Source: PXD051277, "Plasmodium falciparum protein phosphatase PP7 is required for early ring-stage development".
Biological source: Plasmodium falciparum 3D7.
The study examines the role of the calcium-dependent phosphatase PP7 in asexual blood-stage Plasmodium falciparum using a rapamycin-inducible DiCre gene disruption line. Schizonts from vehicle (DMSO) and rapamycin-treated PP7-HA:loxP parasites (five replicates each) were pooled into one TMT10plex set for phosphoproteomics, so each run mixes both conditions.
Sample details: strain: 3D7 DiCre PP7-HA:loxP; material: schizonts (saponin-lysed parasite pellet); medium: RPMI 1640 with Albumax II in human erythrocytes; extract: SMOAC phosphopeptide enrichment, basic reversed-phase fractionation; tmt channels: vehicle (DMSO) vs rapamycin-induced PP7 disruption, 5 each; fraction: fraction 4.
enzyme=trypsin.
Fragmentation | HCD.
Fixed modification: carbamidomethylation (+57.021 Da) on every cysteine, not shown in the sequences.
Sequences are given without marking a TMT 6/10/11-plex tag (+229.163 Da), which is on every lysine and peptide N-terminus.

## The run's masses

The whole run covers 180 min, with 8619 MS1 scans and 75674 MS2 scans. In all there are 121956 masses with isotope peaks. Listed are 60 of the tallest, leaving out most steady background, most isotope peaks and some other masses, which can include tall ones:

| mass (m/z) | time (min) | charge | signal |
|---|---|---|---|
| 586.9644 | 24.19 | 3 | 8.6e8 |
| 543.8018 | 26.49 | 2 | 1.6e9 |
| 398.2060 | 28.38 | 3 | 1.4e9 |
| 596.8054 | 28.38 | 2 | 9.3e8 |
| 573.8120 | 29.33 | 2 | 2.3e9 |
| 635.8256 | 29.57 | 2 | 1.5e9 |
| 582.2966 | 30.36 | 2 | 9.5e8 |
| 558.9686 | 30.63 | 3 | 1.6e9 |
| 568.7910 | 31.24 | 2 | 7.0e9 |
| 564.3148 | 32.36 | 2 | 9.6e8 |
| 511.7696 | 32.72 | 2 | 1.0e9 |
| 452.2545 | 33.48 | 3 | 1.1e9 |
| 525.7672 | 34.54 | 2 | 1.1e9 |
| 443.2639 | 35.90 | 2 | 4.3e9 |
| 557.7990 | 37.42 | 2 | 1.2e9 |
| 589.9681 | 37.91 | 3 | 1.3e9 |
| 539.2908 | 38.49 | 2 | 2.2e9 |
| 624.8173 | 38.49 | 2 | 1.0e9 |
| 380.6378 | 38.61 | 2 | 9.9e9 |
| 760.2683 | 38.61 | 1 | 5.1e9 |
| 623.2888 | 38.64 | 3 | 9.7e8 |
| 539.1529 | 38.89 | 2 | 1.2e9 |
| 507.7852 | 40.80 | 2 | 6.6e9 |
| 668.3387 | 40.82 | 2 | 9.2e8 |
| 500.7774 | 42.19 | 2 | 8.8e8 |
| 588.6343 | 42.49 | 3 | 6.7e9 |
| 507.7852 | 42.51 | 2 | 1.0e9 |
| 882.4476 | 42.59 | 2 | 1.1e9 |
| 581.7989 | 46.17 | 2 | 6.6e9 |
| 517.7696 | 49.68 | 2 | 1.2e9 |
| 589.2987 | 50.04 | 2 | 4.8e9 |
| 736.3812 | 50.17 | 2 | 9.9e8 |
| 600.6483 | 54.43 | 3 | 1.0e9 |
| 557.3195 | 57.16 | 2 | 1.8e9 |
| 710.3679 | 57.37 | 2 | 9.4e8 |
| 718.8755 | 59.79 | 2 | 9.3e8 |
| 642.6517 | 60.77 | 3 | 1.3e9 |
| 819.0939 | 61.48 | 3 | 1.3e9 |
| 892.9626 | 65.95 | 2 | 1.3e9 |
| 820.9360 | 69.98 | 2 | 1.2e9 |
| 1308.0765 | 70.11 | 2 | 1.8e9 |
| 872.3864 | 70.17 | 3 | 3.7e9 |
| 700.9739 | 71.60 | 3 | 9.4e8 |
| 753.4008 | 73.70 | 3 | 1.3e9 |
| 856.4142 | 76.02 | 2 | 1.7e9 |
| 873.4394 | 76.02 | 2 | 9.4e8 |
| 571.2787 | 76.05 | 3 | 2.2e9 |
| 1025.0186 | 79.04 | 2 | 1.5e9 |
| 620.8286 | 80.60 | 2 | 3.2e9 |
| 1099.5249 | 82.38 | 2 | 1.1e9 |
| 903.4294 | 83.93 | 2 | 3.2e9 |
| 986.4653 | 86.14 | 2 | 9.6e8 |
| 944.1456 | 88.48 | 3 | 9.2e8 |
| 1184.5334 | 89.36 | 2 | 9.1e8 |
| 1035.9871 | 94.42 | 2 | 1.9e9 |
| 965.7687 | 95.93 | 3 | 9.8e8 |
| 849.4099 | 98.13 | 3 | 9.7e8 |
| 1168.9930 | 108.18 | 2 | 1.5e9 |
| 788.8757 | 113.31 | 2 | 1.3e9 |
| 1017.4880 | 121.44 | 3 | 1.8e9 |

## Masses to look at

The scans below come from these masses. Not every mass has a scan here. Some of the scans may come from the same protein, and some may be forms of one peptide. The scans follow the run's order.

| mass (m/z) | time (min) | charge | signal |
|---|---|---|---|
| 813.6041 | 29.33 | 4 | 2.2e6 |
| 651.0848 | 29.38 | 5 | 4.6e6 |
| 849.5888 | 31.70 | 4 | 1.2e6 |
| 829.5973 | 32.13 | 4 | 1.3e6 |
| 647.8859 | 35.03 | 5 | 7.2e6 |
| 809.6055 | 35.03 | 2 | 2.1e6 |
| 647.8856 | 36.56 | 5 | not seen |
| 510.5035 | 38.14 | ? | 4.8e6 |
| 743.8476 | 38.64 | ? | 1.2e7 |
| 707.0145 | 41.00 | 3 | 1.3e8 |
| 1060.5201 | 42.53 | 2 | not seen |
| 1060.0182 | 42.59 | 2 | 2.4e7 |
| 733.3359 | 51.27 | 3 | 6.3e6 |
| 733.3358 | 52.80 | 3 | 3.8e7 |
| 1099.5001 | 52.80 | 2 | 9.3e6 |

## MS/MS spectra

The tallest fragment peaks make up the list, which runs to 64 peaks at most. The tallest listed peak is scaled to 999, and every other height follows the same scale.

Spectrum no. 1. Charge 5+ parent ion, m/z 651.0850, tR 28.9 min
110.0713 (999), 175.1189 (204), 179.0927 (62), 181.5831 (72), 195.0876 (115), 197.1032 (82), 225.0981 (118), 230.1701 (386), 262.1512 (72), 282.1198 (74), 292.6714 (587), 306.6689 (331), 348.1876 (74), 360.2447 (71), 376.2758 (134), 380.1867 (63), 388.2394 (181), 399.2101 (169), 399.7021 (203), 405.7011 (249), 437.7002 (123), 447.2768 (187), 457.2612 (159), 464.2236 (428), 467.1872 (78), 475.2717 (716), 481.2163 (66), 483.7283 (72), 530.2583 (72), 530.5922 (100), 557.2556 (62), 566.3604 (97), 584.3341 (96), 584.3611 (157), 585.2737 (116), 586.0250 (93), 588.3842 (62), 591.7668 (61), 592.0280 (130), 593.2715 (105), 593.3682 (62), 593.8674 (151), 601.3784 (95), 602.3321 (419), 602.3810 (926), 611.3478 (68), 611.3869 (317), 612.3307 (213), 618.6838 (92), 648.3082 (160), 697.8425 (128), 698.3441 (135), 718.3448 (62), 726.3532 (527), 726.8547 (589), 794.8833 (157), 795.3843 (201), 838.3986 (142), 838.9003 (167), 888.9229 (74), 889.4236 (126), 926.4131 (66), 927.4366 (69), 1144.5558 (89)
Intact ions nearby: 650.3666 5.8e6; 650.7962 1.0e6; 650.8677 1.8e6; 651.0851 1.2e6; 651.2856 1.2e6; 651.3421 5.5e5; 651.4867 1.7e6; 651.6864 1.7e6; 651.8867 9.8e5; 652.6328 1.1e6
Fragment assignments:
* 110.07 = immonium H
* 175.12 = y1+
* 195.09 = internal HG
* 197.10 = internal SH-CO
* 225.10 = internal SH
* 230.17 = intact tag
* 262.15 = y2+
* 282.12 = internal SHG
* 306.67 = b4++
* 360.24 = a2+
* 380.19 = b5++
* 388.24 = b2+
* 399.21 = y3+
* 399.70 = y7++
* 437.70 = b6++
* 447.28 = a3+
* 457.26 = b3-H2O+
* 464.22 = y8++
* 475.27 = b3+
* 481.22 = b7++
* 557.26 = y10++
* 584.33 = a4+
* 585.27 = y5+
* 591.77 = y11-H3PO4++
* 612.33 = b4+
* 648.31 = y12-H3PO4++
* 697.84 = y13-H3PO4++
* 698.34 = y13-H3PO4++ 13C
* 726.35 = y14-H3PO4++
* 726.85 = y14-H3PO4++ 13C
* 794.88 = y15-H3PO4++
* 795.38 = y15-H3PO4++ 13C
* 838.40 = y16-H3PO4++
* 838.90 = y16-H3PO4++ 13C
* 888.92 = y17-H3PO4++
* 889.42 = y17-H3PO4++ 13C
* 927.44 = y8+
Suggested sequence: GTSHM[+15.9949]DSSSNQTSHGVIS[+79.9663]ADEGRGEHSR
Estimated confidence: 0.99
Protein: Glideosome-associated protein 40, putative (PF3D7_0515700, Q8I3V1)

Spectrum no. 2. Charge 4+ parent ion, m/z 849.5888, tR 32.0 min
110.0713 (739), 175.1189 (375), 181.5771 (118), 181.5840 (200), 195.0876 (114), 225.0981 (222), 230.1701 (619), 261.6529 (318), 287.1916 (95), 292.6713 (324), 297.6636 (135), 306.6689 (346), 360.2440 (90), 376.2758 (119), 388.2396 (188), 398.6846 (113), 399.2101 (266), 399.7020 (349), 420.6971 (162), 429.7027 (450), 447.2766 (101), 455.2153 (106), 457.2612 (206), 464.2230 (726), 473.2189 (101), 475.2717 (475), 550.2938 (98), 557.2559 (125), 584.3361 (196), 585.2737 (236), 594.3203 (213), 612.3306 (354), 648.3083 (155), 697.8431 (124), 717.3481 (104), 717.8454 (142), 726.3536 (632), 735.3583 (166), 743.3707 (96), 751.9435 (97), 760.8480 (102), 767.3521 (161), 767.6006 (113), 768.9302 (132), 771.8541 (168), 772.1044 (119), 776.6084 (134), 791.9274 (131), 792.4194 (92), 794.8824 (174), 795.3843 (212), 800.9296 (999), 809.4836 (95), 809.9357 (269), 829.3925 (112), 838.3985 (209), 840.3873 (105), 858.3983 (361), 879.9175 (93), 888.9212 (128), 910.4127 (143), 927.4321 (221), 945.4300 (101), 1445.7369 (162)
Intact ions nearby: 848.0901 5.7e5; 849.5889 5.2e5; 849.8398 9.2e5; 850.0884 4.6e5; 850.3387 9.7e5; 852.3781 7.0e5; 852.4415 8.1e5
Against scan 1, this peptide measures about 143.94 Da heavier. Shared peaks include that scan's b4++, y1+, y3+, y5+, y7++, y8+, y8++ and y10++.
Fragment assignments:
* 110.07 = immonium H
* 175.12 = y1+
* 195.09 = internal HG
* 225.10 = internal SH
* 230.17 = intact tag
* 287.19 = b1+
* 297.66 = b4-H2O++
* 306.67 = b4++
* 360.24 = a2+
* 388.24 = b2+
* 399.21 = y3+
* 399.70 = y7++
* 420.70 = b6-H2O++
* 429.70 = b6++
* 447.28 = a3+
* 455.22 = y8-H2O++
* 457.26 = b3-H2O+
* 464.22 = y8++
* 473.22 = b7++
* 475.27 = b3+
* 557.26 = y10++
* 584.34 = a4+
* 585.27 = y5+
* 594.32 = b4-H2O+
* 612.33 = b4+
* 648.31 = y12-H3PO4++
* 697.84 = y13-H3PO4++
* 726.35 = y14-H3PO4++
* 743.37 = b5+
* 794.88 = y15-H3PO4++
* 795.38 = y15-H3PO4++ 13C
* 838.40 = y16-H3PO4++
* 840.39 = b6-H2O+
* 858.40 = b6+
* 888.92 = y17-H3PO4++
* 910.41 = y8-NH3+
* 927.43 = y8+
* 945.43 = b7+
Suggested sequence: GTSHMDSS[+79.9663]S[+79.9663]NQTSHGVIS[+79.9663]ADEGRGEHSR
Estimated confidence: 0.75
Other possibilities: GTSHMDSS[+79.9663]SNQT[+79.9663]SHGVIS[+79.9663]ADEGRGEHSR (confidence 0.10); GTSHMDSSS[+79.9663]NQT[+79.9663]SHGVIS[+79.9663]ADEGRGEHSR (confidence 0.05)
The doubt is over which residue is modified.
Protein: Glideosome-associated protein 40, putative (PF3D7_0515700, Q8I3V1)

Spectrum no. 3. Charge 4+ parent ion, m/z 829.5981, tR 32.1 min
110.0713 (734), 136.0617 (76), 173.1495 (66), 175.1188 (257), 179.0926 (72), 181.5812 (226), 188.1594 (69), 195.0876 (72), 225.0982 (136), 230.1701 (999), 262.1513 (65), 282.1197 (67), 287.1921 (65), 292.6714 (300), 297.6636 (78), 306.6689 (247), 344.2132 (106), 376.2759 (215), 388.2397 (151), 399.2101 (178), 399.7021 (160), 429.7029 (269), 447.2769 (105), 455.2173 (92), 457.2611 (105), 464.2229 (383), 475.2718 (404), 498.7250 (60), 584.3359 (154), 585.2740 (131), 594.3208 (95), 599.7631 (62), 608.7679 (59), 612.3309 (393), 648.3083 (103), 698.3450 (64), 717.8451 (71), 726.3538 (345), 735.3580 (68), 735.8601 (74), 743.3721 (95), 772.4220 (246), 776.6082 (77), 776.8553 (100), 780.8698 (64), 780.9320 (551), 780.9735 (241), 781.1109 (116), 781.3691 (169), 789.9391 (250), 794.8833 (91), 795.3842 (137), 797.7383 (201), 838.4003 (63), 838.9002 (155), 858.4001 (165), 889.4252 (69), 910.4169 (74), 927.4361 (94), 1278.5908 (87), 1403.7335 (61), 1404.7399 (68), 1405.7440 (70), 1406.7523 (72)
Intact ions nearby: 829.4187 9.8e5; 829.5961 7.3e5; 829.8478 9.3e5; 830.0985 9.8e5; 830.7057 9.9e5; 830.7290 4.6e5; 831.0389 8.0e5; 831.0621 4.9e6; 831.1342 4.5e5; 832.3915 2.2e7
Fragment assignments:
* 110.07 = immonium H
* 175.12 = y1+
* 195.09 = internal HG
* 225.10 = internal SH
* 230.17 = intact tag
* 262.15 = y2+
* 282.12 = internal SHG
* 287.19 = b1+
* 297.66 = b4-H2O++
* 306.67 = b4++
* 388.24 = b2+
* 399.21 = y3+
* 399.70 = y7++
* 429.70 = b6++
* 447.28 = a3+
* 455.22 = y8-H2O++
* 457.26 = b3-H2O+
* 464.22 = y8++
* 475.27 = b3+
* 584.34 = a4+
* 585.27 = y5+
* 594.32 = b4-H2O+
* 612.33 = b4+
* 648.31 = y12-H3PO4++
* 726.35 = y14-H3PO4++
* 743.37 = b5+
* 781.37 = y7-NH3+
* 794.88 = y15-H3PO4++
* 795.38 = y15-H3PO4++ 13C
* 838.40 = y16-H3PO4++
* 858.40 = b6+
* 910.42 = y8-NH3+
* 927.44 = y8+
Suggested sequence: GTSHMDS[+79.9663]SSNQTSHGVIS[+79.9663]ADEGRGEHSR
Estimated confidence: 0.25
Other possibilities: GTSHMDSS[+79.9663]SNQTSHGVIS[+79.9663]ADEGRGEHSR (confidence 0.20); GTSHMDSSS[+79.9663]NQTSHGVIS[+79.9663]ADEGRGEHSR (confidence 0.20); GTSHMDSSSNQT[+79.9663]SHGVIS[+79.9663]ADEGRGEHSR (confidence 0.20)
The doubt is over which residue is modified.
Protein: Glideosome-associated protein 40, putative (PF3D7_0515700, Q8I3V1)

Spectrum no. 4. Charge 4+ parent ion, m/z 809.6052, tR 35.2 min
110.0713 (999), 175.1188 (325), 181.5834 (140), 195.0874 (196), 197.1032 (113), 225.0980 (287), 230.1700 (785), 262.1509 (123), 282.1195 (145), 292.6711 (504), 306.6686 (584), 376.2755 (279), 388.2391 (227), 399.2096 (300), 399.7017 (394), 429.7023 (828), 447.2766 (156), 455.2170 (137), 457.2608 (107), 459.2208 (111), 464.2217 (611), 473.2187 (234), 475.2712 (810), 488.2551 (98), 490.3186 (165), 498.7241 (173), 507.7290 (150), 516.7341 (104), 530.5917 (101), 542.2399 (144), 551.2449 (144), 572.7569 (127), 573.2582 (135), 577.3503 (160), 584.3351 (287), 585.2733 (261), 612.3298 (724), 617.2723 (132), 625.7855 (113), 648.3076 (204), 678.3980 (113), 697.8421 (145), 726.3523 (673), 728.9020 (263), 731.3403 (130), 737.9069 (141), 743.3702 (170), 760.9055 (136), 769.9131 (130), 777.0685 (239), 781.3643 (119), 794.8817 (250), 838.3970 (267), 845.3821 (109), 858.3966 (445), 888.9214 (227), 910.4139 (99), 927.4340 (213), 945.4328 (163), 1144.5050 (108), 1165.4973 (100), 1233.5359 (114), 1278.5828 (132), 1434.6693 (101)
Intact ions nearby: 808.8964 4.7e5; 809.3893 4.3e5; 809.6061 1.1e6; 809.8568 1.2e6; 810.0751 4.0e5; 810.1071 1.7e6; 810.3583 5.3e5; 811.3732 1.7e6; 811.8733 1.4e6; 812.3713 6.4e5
Compared with scan 1, the neutral mass is about 16.00 Da lighter. The peaks in common include scan 1's b4++, y1+, y2+, y3+, y5+, y7++, y8+ and y8++. Shifted by that mass, divided by the ion's charge: that scan's b6++ to 429.70, b7++ to 473.22.
Fragment assignments:
* 110.07 = immonium H
* 175.12 = y1+
* 195.09 = internal HG
* 197.10 = internal SH-CO
* 225.10 = internal SH
* 230.17 = intact tag
* 262.15 = y2+
* 282.12 = internal SHG
* 306.67 = b4++
* 388.24 = b2+
* 399.21 = y3+
* 399.70 = y7++
* 429.70 = b6++
* 447.28 = a3+
* 455.22 = y8-H2O++
* 457.26 = b3-H2O+
* 464.22 = y8++
* 473.22 = b7++
* 475.27 = b3+
* 507.73 = b8-H2O++
* 516.73 = b8++
* 551.24 = b9-H2O++
* 584.34 = a4+
* 585.27 = y5+
* 612.33 = b4+
* 617.27 = b10++
* 648.31 = y12-H3PO4++
* 697.84 = y13-H3PO4++
* 726.35 = y14-H3PO4++
* 743.37 = b5+
* 781.36 = y7-NH3+
* 794.88 = y15-H3PO4++
* 838.40 = y16-H3PO4++
* 858.40 = b6+
* 888.92 = y17-H3PO4++
* 910.41 = y8-NH3+
* 927.43 = y8+
* 945.43 = b7+
* 1233.54 = b10+
Suggested sequence: GTSHMDSSSNQTSHGVIS[+79.9663]ADEGRGEHSR
Estimated confidence: 0.99
Protein: Glideosome-associated protein 40, putative (PF3D7_0515700, Q8I3V1)

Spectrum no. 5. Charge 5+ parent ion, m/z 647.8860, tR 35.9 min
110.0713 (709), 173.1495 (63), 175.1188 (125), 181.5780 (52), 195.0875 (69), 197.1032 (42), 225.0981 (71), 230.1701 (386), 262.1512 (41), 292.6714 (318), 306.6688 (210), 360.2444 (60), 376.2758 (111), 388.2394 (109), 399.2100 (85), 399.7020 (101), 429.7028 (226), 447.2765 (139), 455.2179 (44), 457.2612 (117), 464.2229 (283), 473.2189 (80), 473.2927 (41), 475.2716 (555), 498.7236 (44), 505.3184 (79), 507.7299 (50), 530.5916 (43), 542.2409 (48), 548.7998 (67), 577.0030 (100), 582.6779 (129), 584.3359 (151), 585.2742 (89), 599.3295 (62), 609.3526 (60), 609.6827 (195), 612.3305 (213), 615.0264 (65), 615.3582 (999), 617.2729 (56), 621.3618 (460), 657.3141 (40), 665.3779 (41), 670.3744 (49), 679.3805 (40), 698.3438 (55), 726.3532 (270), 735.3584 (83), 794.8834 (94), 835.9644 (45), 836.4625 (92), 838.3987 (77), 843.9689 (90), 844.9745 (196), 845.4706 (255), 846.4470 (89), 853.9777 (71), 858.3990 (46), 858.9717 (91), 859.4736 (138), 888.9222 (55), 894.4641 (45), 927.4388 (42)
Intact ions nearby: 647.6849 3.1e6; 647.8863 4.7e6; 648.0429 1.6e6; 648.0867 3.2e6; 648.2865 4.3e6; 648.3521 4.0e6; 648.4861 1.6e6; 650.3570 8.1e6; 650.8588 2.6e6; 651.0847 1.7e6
Fragment assignments:
* 110.07 = immonium H
* 175.12 = y1+
* 195.09 = internal HG
* 197.10 = internal SH-CO
* 225.10 = internal SH
* 230.17 = intact tag
* 262.15 = y2+
* 306.67 = b4++
* 360.24 = a2+
* 388.24 = b2+
* 399.21 = y3+
* 399.70 = y7++
* 429.70 = b6++
* 447.28 = a3+
* 455.22 = y8-H2O++
* 457.26 = b3-H2O+
* 464.22 = y8++
* 473.22 = b7++
* 475.27 = b3+
* 507.73 = b8-H2O++
* 584.34 = a4+
* 585.27 = y5+
* 612.33 = b4+
* 617.27 = b10++
* 726.35 = y14-H3PO4++
* 794.88 = y15-H3PO4++
* 838.40 = y16-H3PO4++
* 858.40 = b6+
* 888.92 = y17-H3PO4++
* 927.44 = y8+
Suggested sequence: GTSHMDSSSNQTSHGVIS[+79.9663]ADEGRGEHSR
Estimated confidence: 0.50
Other possibilities: GTSHMDSSSNQTS[+79.9663]HGVISADEGRGEHSR (confidence 0.40); GTSHMDSSSNQT[+79.9663]SHGVISADEGRGEHSR (confidence 0.05)
The doubt is over which residue is modified.
Protein: Glideosome-associated protein 40, putative (PF3D7_0515700, Q8I3V1)

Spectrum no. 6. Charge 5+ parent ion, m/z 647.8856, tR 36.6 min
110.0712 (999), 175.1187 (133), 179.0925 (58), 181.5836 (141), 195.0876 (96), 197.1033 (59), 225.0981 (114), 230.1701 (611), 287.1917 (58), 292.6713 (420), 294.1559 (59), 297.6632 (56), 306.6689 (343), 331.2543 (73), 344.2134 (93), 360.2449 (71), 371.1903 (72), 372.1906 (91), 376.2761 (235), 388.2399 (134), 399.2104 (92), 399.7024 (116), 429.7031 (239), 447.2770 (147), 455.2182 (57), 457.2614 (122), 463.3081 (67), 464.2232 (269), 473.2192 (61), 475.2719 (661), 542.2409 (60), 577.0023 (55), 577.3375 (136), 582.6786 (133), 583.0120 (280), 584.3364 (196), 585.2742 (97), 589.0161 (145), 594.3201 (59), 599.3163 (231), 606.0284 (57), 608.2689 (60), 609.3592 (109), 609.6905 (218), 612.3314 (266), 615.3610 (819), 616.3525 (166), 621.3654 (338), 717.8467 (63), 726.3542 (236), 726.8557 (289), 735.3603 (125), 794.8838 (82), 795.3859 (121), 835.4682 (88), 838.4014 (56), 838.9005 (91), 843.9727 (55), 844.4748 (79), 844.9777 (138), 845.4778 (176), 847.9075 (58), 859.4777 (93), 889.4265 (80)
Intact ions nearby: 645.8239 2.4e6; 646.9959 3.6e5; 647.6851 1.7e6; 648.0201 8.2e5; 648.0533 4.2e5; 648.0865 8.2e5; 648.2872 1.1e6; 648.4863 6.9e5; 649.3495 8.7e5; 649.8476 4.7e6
The same neutral mass as scan 4, in a different charge state. Shared peaks include scan 4's b4++, b6++, b7++, y1+, y3+, y5+, y7++ and y8++.
Fragment assignments:
* 110.07 = immonium H
* 175.12 = y1+
* 195.09 = internal HG
* 197.10 = internal SH-CO
* 225.10 = internal SH
* 230.17 = intact tag
* 287.19 = b1+
* 294.16 = internal HGV
* 297.66 = b4-H2O++
* 306.67 = b4++
* 360.24 = a2+
* 371.19 = y6++
* 372.19 = b5++
* 388.24 = b2+
* 399.21 = y3+
* 399.70 = y7++
* 429.70 = b6++
* 447.28 = a3+
* 455.22 = y8-H2O++
* 457.26 = b3-H2O+
* 464.22 = y8++
* 473.22 = b7++
* 475.27 = b3+
* 584.34 = a4+
* 585.27 = y5+
* 594.32 = b4-H2O+
* 608.27 = b10-H2O++
* 612.33 = b4+
* 726.35 = y14-H3PO4++
* 726.86 = y14-H3PO4++ 13C
* 794.88 = y15-H3PO4++
* 795.39 = y15-H3PO4++ 13C
* 838.40 = y16-H3PO4++
* 838.90 = y16-H3PO4++ 13C
Suggested sequence: GTSHMDSSSNQTSHGVIS[+79.9663]ADEGRGEHSR
Estimated confidence: 0.55
Other possibilities: GTSHMDSSSNQTS[+79.9663]HGVISADEGRGEHSR (confidence 0.15); GTSHMDSS[+79.9663]SNQTSHGVISADEGRGEHSR (confidence 0.10); GTSHMDSSS[+79.9663]NQTSHGVISADEGRGEHSR (confidence 0.10)
The doubt is over which residue is modified.
Protein: Glideosome-associated protein 40, putative (PF3D7_0515700, Q8I3V1)

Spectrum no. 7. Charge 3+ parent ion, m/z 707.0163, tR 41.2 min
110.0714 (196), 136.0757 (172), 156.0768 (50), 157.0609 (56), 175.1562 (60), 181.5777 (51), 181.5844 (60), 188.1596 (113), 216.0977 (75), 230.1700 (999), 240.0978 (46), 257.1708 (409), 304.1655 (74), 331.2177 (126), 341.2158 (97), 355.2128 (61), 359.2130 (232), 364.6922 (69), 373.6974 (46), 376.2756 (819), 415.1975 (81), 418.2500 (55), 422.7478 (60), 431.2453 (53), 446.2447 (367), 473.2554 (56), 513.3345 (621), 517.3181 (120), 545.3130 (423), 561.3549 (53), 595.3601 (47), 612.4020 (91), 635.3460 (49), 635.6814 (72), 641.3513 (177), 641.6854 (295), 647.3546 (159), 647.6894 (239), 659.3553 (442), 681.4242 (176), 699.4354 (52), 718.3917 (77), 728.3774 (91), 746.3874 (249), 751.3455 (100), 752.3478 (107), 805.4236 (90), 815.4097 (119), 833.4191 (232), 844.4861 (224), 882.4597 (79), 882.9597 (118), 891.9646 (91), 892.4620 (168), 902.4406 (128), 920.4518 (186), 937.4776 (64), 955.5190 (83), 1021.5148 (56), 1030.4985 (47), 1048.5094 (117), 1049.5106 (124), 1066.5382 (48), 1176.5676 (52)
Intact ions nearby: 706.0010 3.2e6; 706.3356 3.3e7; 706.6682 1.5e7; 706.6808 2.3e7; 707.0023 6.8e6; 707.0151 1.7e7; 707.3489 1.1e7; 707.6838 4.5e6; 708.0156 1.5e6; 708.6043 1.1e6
Fragment assignments:
* 110.07 = immonium H
* 136.08 = immonium Y
* 216.10 = internal SQ
* 230.17 = intact tag
* 257.17 = y2++
* 331.22 = a1+
* 341.22 = y4-H3PO4++
* 359.21 = b1+
* 376.28 = y1+
* 418.25 = a2+
* 422.75 = y5-H3PO4++
* 446.24 = b2+
* 513.33 = y2+
* 517.32 = a3+
* 545.31 = b3+
* 612.40 = y3+
* 641.35 = b4-H2O+
* 659.36 = b4+
* 681.42 = y4-H3PO4+
* 718.39 = a5+
* 728.38 = b5-H2O+
* 746.39 = b5+
* 805.42 = a6+
* 815.41 = b6-H2O+
* 833.42 = b6+
* 844.49 = y5-H3PO4+
* 892.46 = a7+
* 902.44 = b7-H2O+
* 920.45 = b7+
* 1030.50 = b8-H2O+
* 1048.51 = b8+
* 1049.51 = b8+ 13C
* 1176.57 = b9+
Suggested sequence: ESVNSSSQQYS[+79.9663]VHK selected as M+1
Estimated confidence: 0.99
Protein: Glideosome-associated protein 40, putative (PF3D7_0515700, Q8I3V1)

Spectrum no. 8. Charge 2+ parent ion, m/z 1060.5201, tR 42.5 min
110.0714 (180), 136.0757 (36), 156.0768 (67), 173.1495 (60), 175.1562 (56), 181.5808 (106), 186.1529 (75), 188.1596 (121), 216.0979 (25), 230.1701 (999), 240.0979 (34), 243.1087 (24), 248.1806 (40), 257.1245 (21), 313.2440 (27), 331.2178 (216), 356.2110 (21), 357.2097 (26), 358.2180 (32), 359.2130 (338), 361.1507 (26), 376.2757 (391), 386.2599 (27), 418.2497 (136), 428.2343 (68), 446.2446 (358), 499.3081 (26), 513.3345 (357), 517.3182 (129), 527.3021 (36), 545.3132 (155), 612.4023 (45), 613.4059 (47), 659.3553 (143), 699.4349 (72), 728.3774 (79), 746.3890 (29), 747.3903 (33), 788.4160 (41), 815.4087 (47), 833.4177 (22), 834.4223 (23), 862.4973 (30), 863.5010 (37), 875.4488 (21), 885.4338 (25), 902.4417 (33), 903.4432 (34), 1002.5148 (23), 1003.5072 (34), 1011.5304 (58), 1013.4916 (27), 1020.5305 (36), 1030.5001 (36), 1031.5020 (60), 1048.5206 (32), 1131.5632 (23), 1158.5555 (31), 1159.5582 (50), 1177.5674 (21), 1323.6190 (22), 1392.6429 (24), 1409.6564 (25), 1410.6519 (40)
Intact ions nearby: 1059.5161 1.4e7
Fragment assignments:
* 110.07 = immonium H
* 136.08 = immonium Y
* 230.17 = intact tag
* 257.12 = internal QQ
* 331.22 = a1+
* 359.21 = b1+
* 376.28 = y1+
* 418.25 = a2+
* 428.23 = b2-H2O+
* 446.24 = b2+
* 513.33 = y2+
* 517.32 = a3+
* 527.30 = b3-H2O+
* 545.31 = b3+
* 612.40 = y3+
* 613.41 = y3+ 13C
* 659.36 = b4+
* 699.43 = y4+
* 728.38 = b5-H2O+
* 746.39 = b5+
* 747.39 = b5+ 13C
* 815.41 = b6-H2O+
* 833.42 = b6+
* 834.42 = b6+ 13C
* 862.50 = y5+
* 863.50 = y5+ 13C
* 902.44 = b7-H3PO4+
* 903.44 = b7-H3PO4+ 13C
* 1030.50 = b8-H3PO4+
* 1031.50 = b8-H3PO4+ 13C
* 1158.56 = b9-H3PO4+
* 1159.56 = b9-H3PO4+ 13C
Suggested sequence: ESVNSSS[+79.9663]QQYSVHK selected as M+2
Estimated confidence: 0.90
Other possibilities: ESVNSS[+79.9663]SQQYSVHK selected as M+2 (confidence 0.05)
The doubt is over which residue is modified.
Protein: Glideosome-associated protein 40, putative (PF3D7_0515700, Q8I3V1)

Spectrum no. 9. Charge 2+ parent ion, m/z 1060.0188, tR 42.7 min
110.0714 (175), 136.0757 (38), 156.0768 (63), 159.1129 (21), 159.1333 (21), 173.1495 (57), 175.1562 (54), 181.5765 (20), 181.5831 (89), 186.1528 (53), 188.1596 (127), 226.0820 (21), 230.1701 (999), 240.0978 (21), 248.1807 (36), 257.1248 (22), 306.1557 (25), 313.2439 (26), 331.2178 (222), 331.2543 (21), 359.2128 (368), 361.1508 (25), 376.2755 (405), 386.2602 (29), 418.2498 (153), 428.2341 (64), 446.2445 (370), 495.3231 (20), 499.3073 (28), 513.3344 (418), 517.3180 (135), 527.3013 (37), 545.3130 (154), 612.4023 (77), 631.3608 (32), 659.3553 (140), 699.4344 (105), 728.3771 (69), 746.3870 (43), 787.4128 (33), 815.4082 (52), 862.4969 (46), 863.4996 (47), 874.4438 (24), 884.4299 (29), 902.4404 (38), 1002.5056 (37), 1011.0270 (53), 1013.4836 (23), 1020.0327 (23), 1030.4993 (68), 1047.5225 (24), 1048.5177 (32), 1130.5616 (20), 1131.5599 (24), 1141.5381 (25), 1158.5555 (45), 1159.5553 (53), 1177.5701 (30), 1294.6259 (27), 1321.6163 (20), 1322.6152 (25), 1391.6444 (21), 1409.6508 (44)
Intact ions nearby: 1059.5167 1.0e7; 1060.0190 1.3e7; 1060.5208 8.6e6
Fragment assignments:
* 110.07 = immonium H
* 136.08 = immonium Y
* 230.17 = intact tag
* 257.12 = internal QQ
* 331.22 = a1+
* 359.21 = b1+
* 376.28 = y1+
* 418.25 = a2+
* 428.23 = b2-H2O+
* 446.24 = b2+
* 495.32 = y2-H2O+
* 513.33 = y2+
* 517.32 = a3+
* 527.30 = b3-H2O+
* 545.31 = b3+
* 612.40 = y3+
* 631.36 = a4+
* 659.36 = b4+
* 699.43 = y4+
* 728.38 = b5-H2O+
* 746.39 = b5+
* 815.41 = b6-H3PO4+
* 862.50 = y5+
* 863.50 = y5+ 13C
* 902.44 = b7-H3PO4+
* 1030.50 = b8-H3PO4+
* 1158.56 = b9-H3PO4+
* 1159.56 = b9-H3PO4+ 13C
* 1321.62 = b10-H3PO4+
* 1322.62 = b10-H3PO4+ 13C
Suggested sequence: ESVNSS[+79.9663]SQQYSVHK selected as M+1
Estimated confidence: 0.50
Other possibilities: ESVNSSS[+79.9663]QQYSVHK selected as M+1 (confidence 0.45)
The doubt is over which residue is modified.
Protein: Glideosome-associated protein 40, putative (PF3D7_0515700, Q8I3V1)

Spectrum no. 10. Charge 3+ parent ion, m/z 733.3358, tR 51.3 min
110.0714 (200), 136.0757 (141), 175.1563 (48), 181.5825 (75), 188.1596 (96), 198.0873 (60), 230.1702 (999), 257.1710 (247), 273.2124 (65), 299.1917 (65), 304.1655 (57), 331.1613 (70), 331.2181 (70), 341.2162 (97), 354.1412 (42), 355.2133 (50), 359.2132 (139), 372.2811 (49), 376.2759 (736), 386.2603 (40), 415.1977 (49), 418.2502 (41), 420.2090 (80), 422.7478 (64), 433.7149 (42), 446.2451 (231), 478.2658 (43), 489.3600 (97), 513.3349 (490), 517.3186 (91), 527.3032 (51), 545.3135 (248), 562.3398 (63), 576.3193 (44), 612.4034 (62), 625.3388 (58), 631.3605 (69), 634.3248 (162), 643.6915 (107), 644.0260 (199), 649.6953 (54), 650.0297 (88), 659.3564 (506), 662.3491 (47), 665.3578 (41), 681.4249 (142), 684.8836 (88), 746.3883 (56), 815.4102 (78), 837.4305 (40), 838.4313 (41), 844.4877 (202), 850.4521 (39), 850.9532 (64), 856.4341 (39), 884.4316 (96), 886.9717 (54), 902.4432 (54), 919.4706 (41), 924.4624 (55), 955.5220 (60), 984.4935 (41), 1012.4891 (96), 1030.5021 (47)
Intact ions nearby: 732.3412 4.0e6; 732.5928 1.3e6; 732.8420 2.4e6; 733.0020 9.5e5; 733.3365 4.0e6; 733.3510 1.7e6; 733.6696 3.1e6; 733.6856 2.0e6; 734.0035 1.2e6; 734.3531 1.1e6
Fragment assignments:
* 110.07 = immonium H
* 136.08 = immonium Y
* 230.17 = intact tag
* 257.17 = y2++
* 331.22 = a1+
* 341.22 = y4-H3PO4++
* 359.21 = b1+
* 376.28 = y1+
* 418.25 = a2+
* 422.75 = y5-H3PO4++
* 446.25 = b2+
* 513.33 = y2+
* 517.32 = a3+
* 527.30 = b3-H2O+
* 545.31 = b3+
* 612.40 = y3+
* 631.36 = a4+
* 659.36 = b4+
* 681.42 = y4-H3PO4+
* 746.39 = b5+
* 815.41 = b6-H3PO4+
* 844.49 = y5-H3PO4+
* 902.44 = b7-H3PO4+
* 924.46 = y5-H2O+
* 1030.50 = b8-H3PO4+
Suggested sequence: ESVNSS[+79.9663]SQQYS[+79.9663]VHK
Estimated confidence: 0.50
Other possibilities: ESVNSSS[+79.9663]QQYS[+79.9663]VHK (confidence 0.45)
The doubt is over which residue is modified.
Protein: Glideosome-associated protein 40, putative (PF3D7_0515700, Q8I3V1)

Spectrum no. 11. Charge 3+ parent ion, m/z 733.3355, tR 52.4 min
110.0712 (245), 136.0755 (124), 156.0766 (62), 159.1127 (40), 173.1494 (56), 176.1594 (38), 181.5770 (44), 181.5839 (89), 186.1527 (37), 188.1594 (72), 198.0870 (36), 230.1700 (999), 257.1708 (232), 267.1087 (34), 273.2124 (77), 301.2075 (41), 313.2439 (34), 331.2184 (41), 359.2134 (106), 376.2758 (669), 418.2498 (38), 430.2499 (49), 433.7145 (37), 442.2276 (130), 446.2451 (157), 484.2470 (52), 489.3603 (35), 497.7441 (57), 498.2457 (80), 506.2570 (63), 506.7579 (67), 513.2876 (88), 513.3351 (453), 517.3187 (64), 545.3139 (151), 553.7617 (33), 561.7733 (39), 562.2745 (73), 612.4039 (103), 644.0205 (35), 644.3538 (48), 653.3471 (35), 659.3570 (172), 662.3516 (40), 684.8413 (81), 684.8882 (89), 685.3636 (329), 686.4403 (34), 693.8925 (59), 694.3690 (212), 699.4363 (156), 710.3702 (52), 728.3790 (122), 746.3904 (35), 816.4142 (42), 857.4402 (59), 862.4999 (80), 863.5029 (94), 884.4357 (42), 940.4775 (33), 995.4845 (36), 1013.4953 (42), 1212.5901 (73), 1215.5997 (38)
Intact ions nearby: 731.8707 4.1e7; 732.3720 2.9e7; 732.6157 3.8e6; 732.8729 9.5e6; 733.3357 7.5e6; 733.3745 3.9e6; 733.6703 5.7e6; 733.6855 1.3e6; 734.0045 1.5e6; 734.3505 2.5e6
Fragment assignments:
* 110.07 = immonium H
* 136.08 = immonium Y
* 230.17 = intact tag
* 257.17 = y2++
* 331.22 = a1+
* 359.21 = b1+
* 376.28 = y1+
* 418.25 = a2+
* 446.25 = b2+
* 513.34 = y2+
* 517.32 = a3+
* 545.31 = b3+
* 612.40 = y3+
* 659.36 = b4+
* 699.44 = y4+
* 728.38 = b5-H2O+
* 746.39 = b5+
* 862.50 = y5+
Suggested sequence: ESVNSS[+79.9663]S[+79.9663]QQYSVHK
Estimated confidence: 0.85
Other possibilities: ESVNS[+79.9663]SS[+79.9663]QQYSVHK (confidence 0.05)
The doubt is over which residue is modified.
Protein: Glideosome-associated protein 40, putative (PF3D7_0515700, Q8I3V1)

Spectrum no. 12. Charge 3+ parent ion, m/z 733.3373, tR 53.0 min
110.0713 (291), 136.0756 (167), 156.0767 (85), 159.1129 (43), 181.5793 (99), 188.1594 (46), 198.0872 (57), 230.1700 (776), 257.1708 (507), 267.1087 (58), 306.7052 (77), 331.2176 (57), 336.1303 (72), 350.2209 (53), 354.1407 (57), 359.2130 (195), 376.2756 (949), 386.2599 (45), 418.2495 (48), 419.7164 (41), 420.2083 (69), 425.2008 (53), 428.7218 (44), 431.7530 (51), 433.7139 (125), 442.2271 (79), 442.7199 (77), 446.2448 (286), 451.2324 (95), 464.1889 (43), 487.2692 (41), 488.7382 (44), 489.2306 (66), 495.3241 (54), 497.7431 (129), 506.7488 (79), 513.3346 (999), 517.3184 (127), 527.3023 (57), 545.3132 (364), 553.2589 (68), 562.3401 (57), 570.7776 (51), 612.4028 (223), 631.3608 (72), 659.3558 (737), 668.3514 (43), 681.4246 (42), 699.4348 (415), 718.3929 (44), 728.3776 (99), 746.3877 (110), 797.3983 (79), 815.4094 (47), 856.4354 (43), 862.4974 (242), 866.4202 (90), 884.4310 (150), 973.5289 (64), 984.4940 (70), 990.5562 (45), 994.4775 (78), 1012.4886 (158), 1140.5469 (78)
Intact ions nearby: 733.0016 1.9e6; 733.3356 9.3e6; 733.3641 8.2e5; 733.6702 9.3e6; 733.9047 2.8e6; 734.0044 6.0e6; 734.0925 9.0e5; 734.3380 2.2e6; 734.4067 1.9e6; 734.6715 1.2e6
Same precursor as scan 11. The peaks in common include scan 11's b4+, b5+, y1+, y2+, y2++, y3+, y4+ and y5+.
Fragment assignments:
* 110.07 = immonium H
* 136.08 = immonium Y
* 230.17 = intact tag
* 257.17 = y2++
* 306.71 = y3++
* 331.22 = a1+
* 350.22 = y4++
* 359.21 = b1+
* 376.28 = y1+
* 418.25 = a2+
* 431.75 = y5++
* 446.24 = b2+
* 487.27 = y6-NH3++
* 495.32 = y2-H2O+
* 513.33 = y2+
* 517.32 = a3+
* 527.30 = b3-H2O+
* 545.31 = b3+
* 612.40 = y3+
* 631.36 = a4+
* 659.36 = b4+
* 681.42 = y4-H2O+
* 699.43 = y4+
* 718.39 = a5+
* 728.38 = b5-H2O+
* 746.39 = b5+
* 815.41 = b6-H3PO4+
* 862.50 = y5+
* 973.53 = y6-NH3+
* 990.56 = y6+
Suggested sequence: ESVNSS[+79.9663]S[+79.9663]QQYSVHK
Estimated confidence: 0.95
Protein: Glideosome-associated protein 40, putative (PF3D7_0515700, Q8I3V1)

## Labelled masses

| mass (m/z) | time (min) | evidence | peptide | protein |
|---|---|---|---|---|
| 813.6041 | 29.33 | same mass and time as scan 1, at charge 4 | GTSHM[+15.9949]DSSSNQTSHGVIS[+79.9663]ADEGRGEHSR | Glideosome-associated protein 40, putative (Q8I3V1) |
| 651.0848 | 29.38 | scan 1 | GTSHM[+15.9949]DSSSNQTSHGVIS[+79.9663]ADEGRGEHSR | Glideosome-associated protein 40, putative (Q8I3V1) |
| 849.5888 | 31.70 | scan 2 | GTSHMDSS[+79.9663]S[+79.9663]NQTSHGVIS[+79.9663]ADEGRGEHSR (site uncertain) | Glideosome-associated protein 40, putative (Q8I3V1) |
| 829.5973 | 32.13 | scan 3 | GTSHMDS[+79.9663]SSNQTSHGVIS[+79.9663]ADEGRGEHSR (site uncertain) | Glideosome-associated protein 40, putative (Q8I3V1) |
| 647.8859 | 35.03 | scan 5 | GTSHMDSSSNQTSHGVIS[+79.9663]ADEGRGEHSR (site uncertain) | Glideosome-associated protein 40, putative (Q8I3V1) |
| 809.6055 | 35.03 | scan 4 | GTSHMDSSSNQTSHGVIS[+79.9663]ADEGRGEHSR | Glideosome-associated protein 40, putative (Q8I3V1) |
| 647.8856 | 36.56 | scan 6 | GTSHMDSSSNQTSHGVIS[+79.9663]ADEGRGEHSR (site uncertain) | Glideosome-associated protein 40, putative (Q8I3V1) |
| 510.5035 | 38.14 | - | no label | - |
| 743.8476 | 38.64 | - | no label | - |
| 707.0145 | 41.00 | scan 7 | ESVNSSSQQYS[+79.9663]VHK selected as M+1 | Glideosome-associated protein 40, putative (Q8I3V1) |
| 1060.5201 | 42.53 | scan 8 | ESVNSSS[+79.9663]QQYSVHK selected as M+2 (site uncertain) | Glideosome-associated protein 40, putative (Q8I3V1) |
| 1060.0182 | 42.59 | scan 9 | ESVNSS[+79.9663]SQQYSVHK selected as M+1 (site uncertain) | Glideosome-associated protein 40, putative (Q8I3V1) |
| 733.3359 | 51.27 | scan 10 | ESVNSS[+79.9663]SQQYS[+79.9663]VHK (site uncertain) | Glideosome-associated protein 40, putative (Q8I3V1) |
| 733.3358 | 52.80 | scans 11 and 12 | ESVNSS[+79.9663]S[+79.9663]QQYSVHK | Glideosome-associated protein 40, putative (Q8I3V1) |
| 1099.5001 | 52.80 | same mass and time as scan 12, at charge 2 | ESVNSS[+79.9663]S[+79.9663]QQYSVHK | Glideosome-associated protein 40, putative (Q8I3V1) |

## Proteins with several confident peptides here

- Scans 1, 2, 3, 4, 5, 6, 7, 8, 9, 10, 11 and 12: 2 peptides of Glideosome-associated protein 40, putative (PF3D7_0515700, Q8I3V1). These scans cover residues 389-430 of its 456 residues.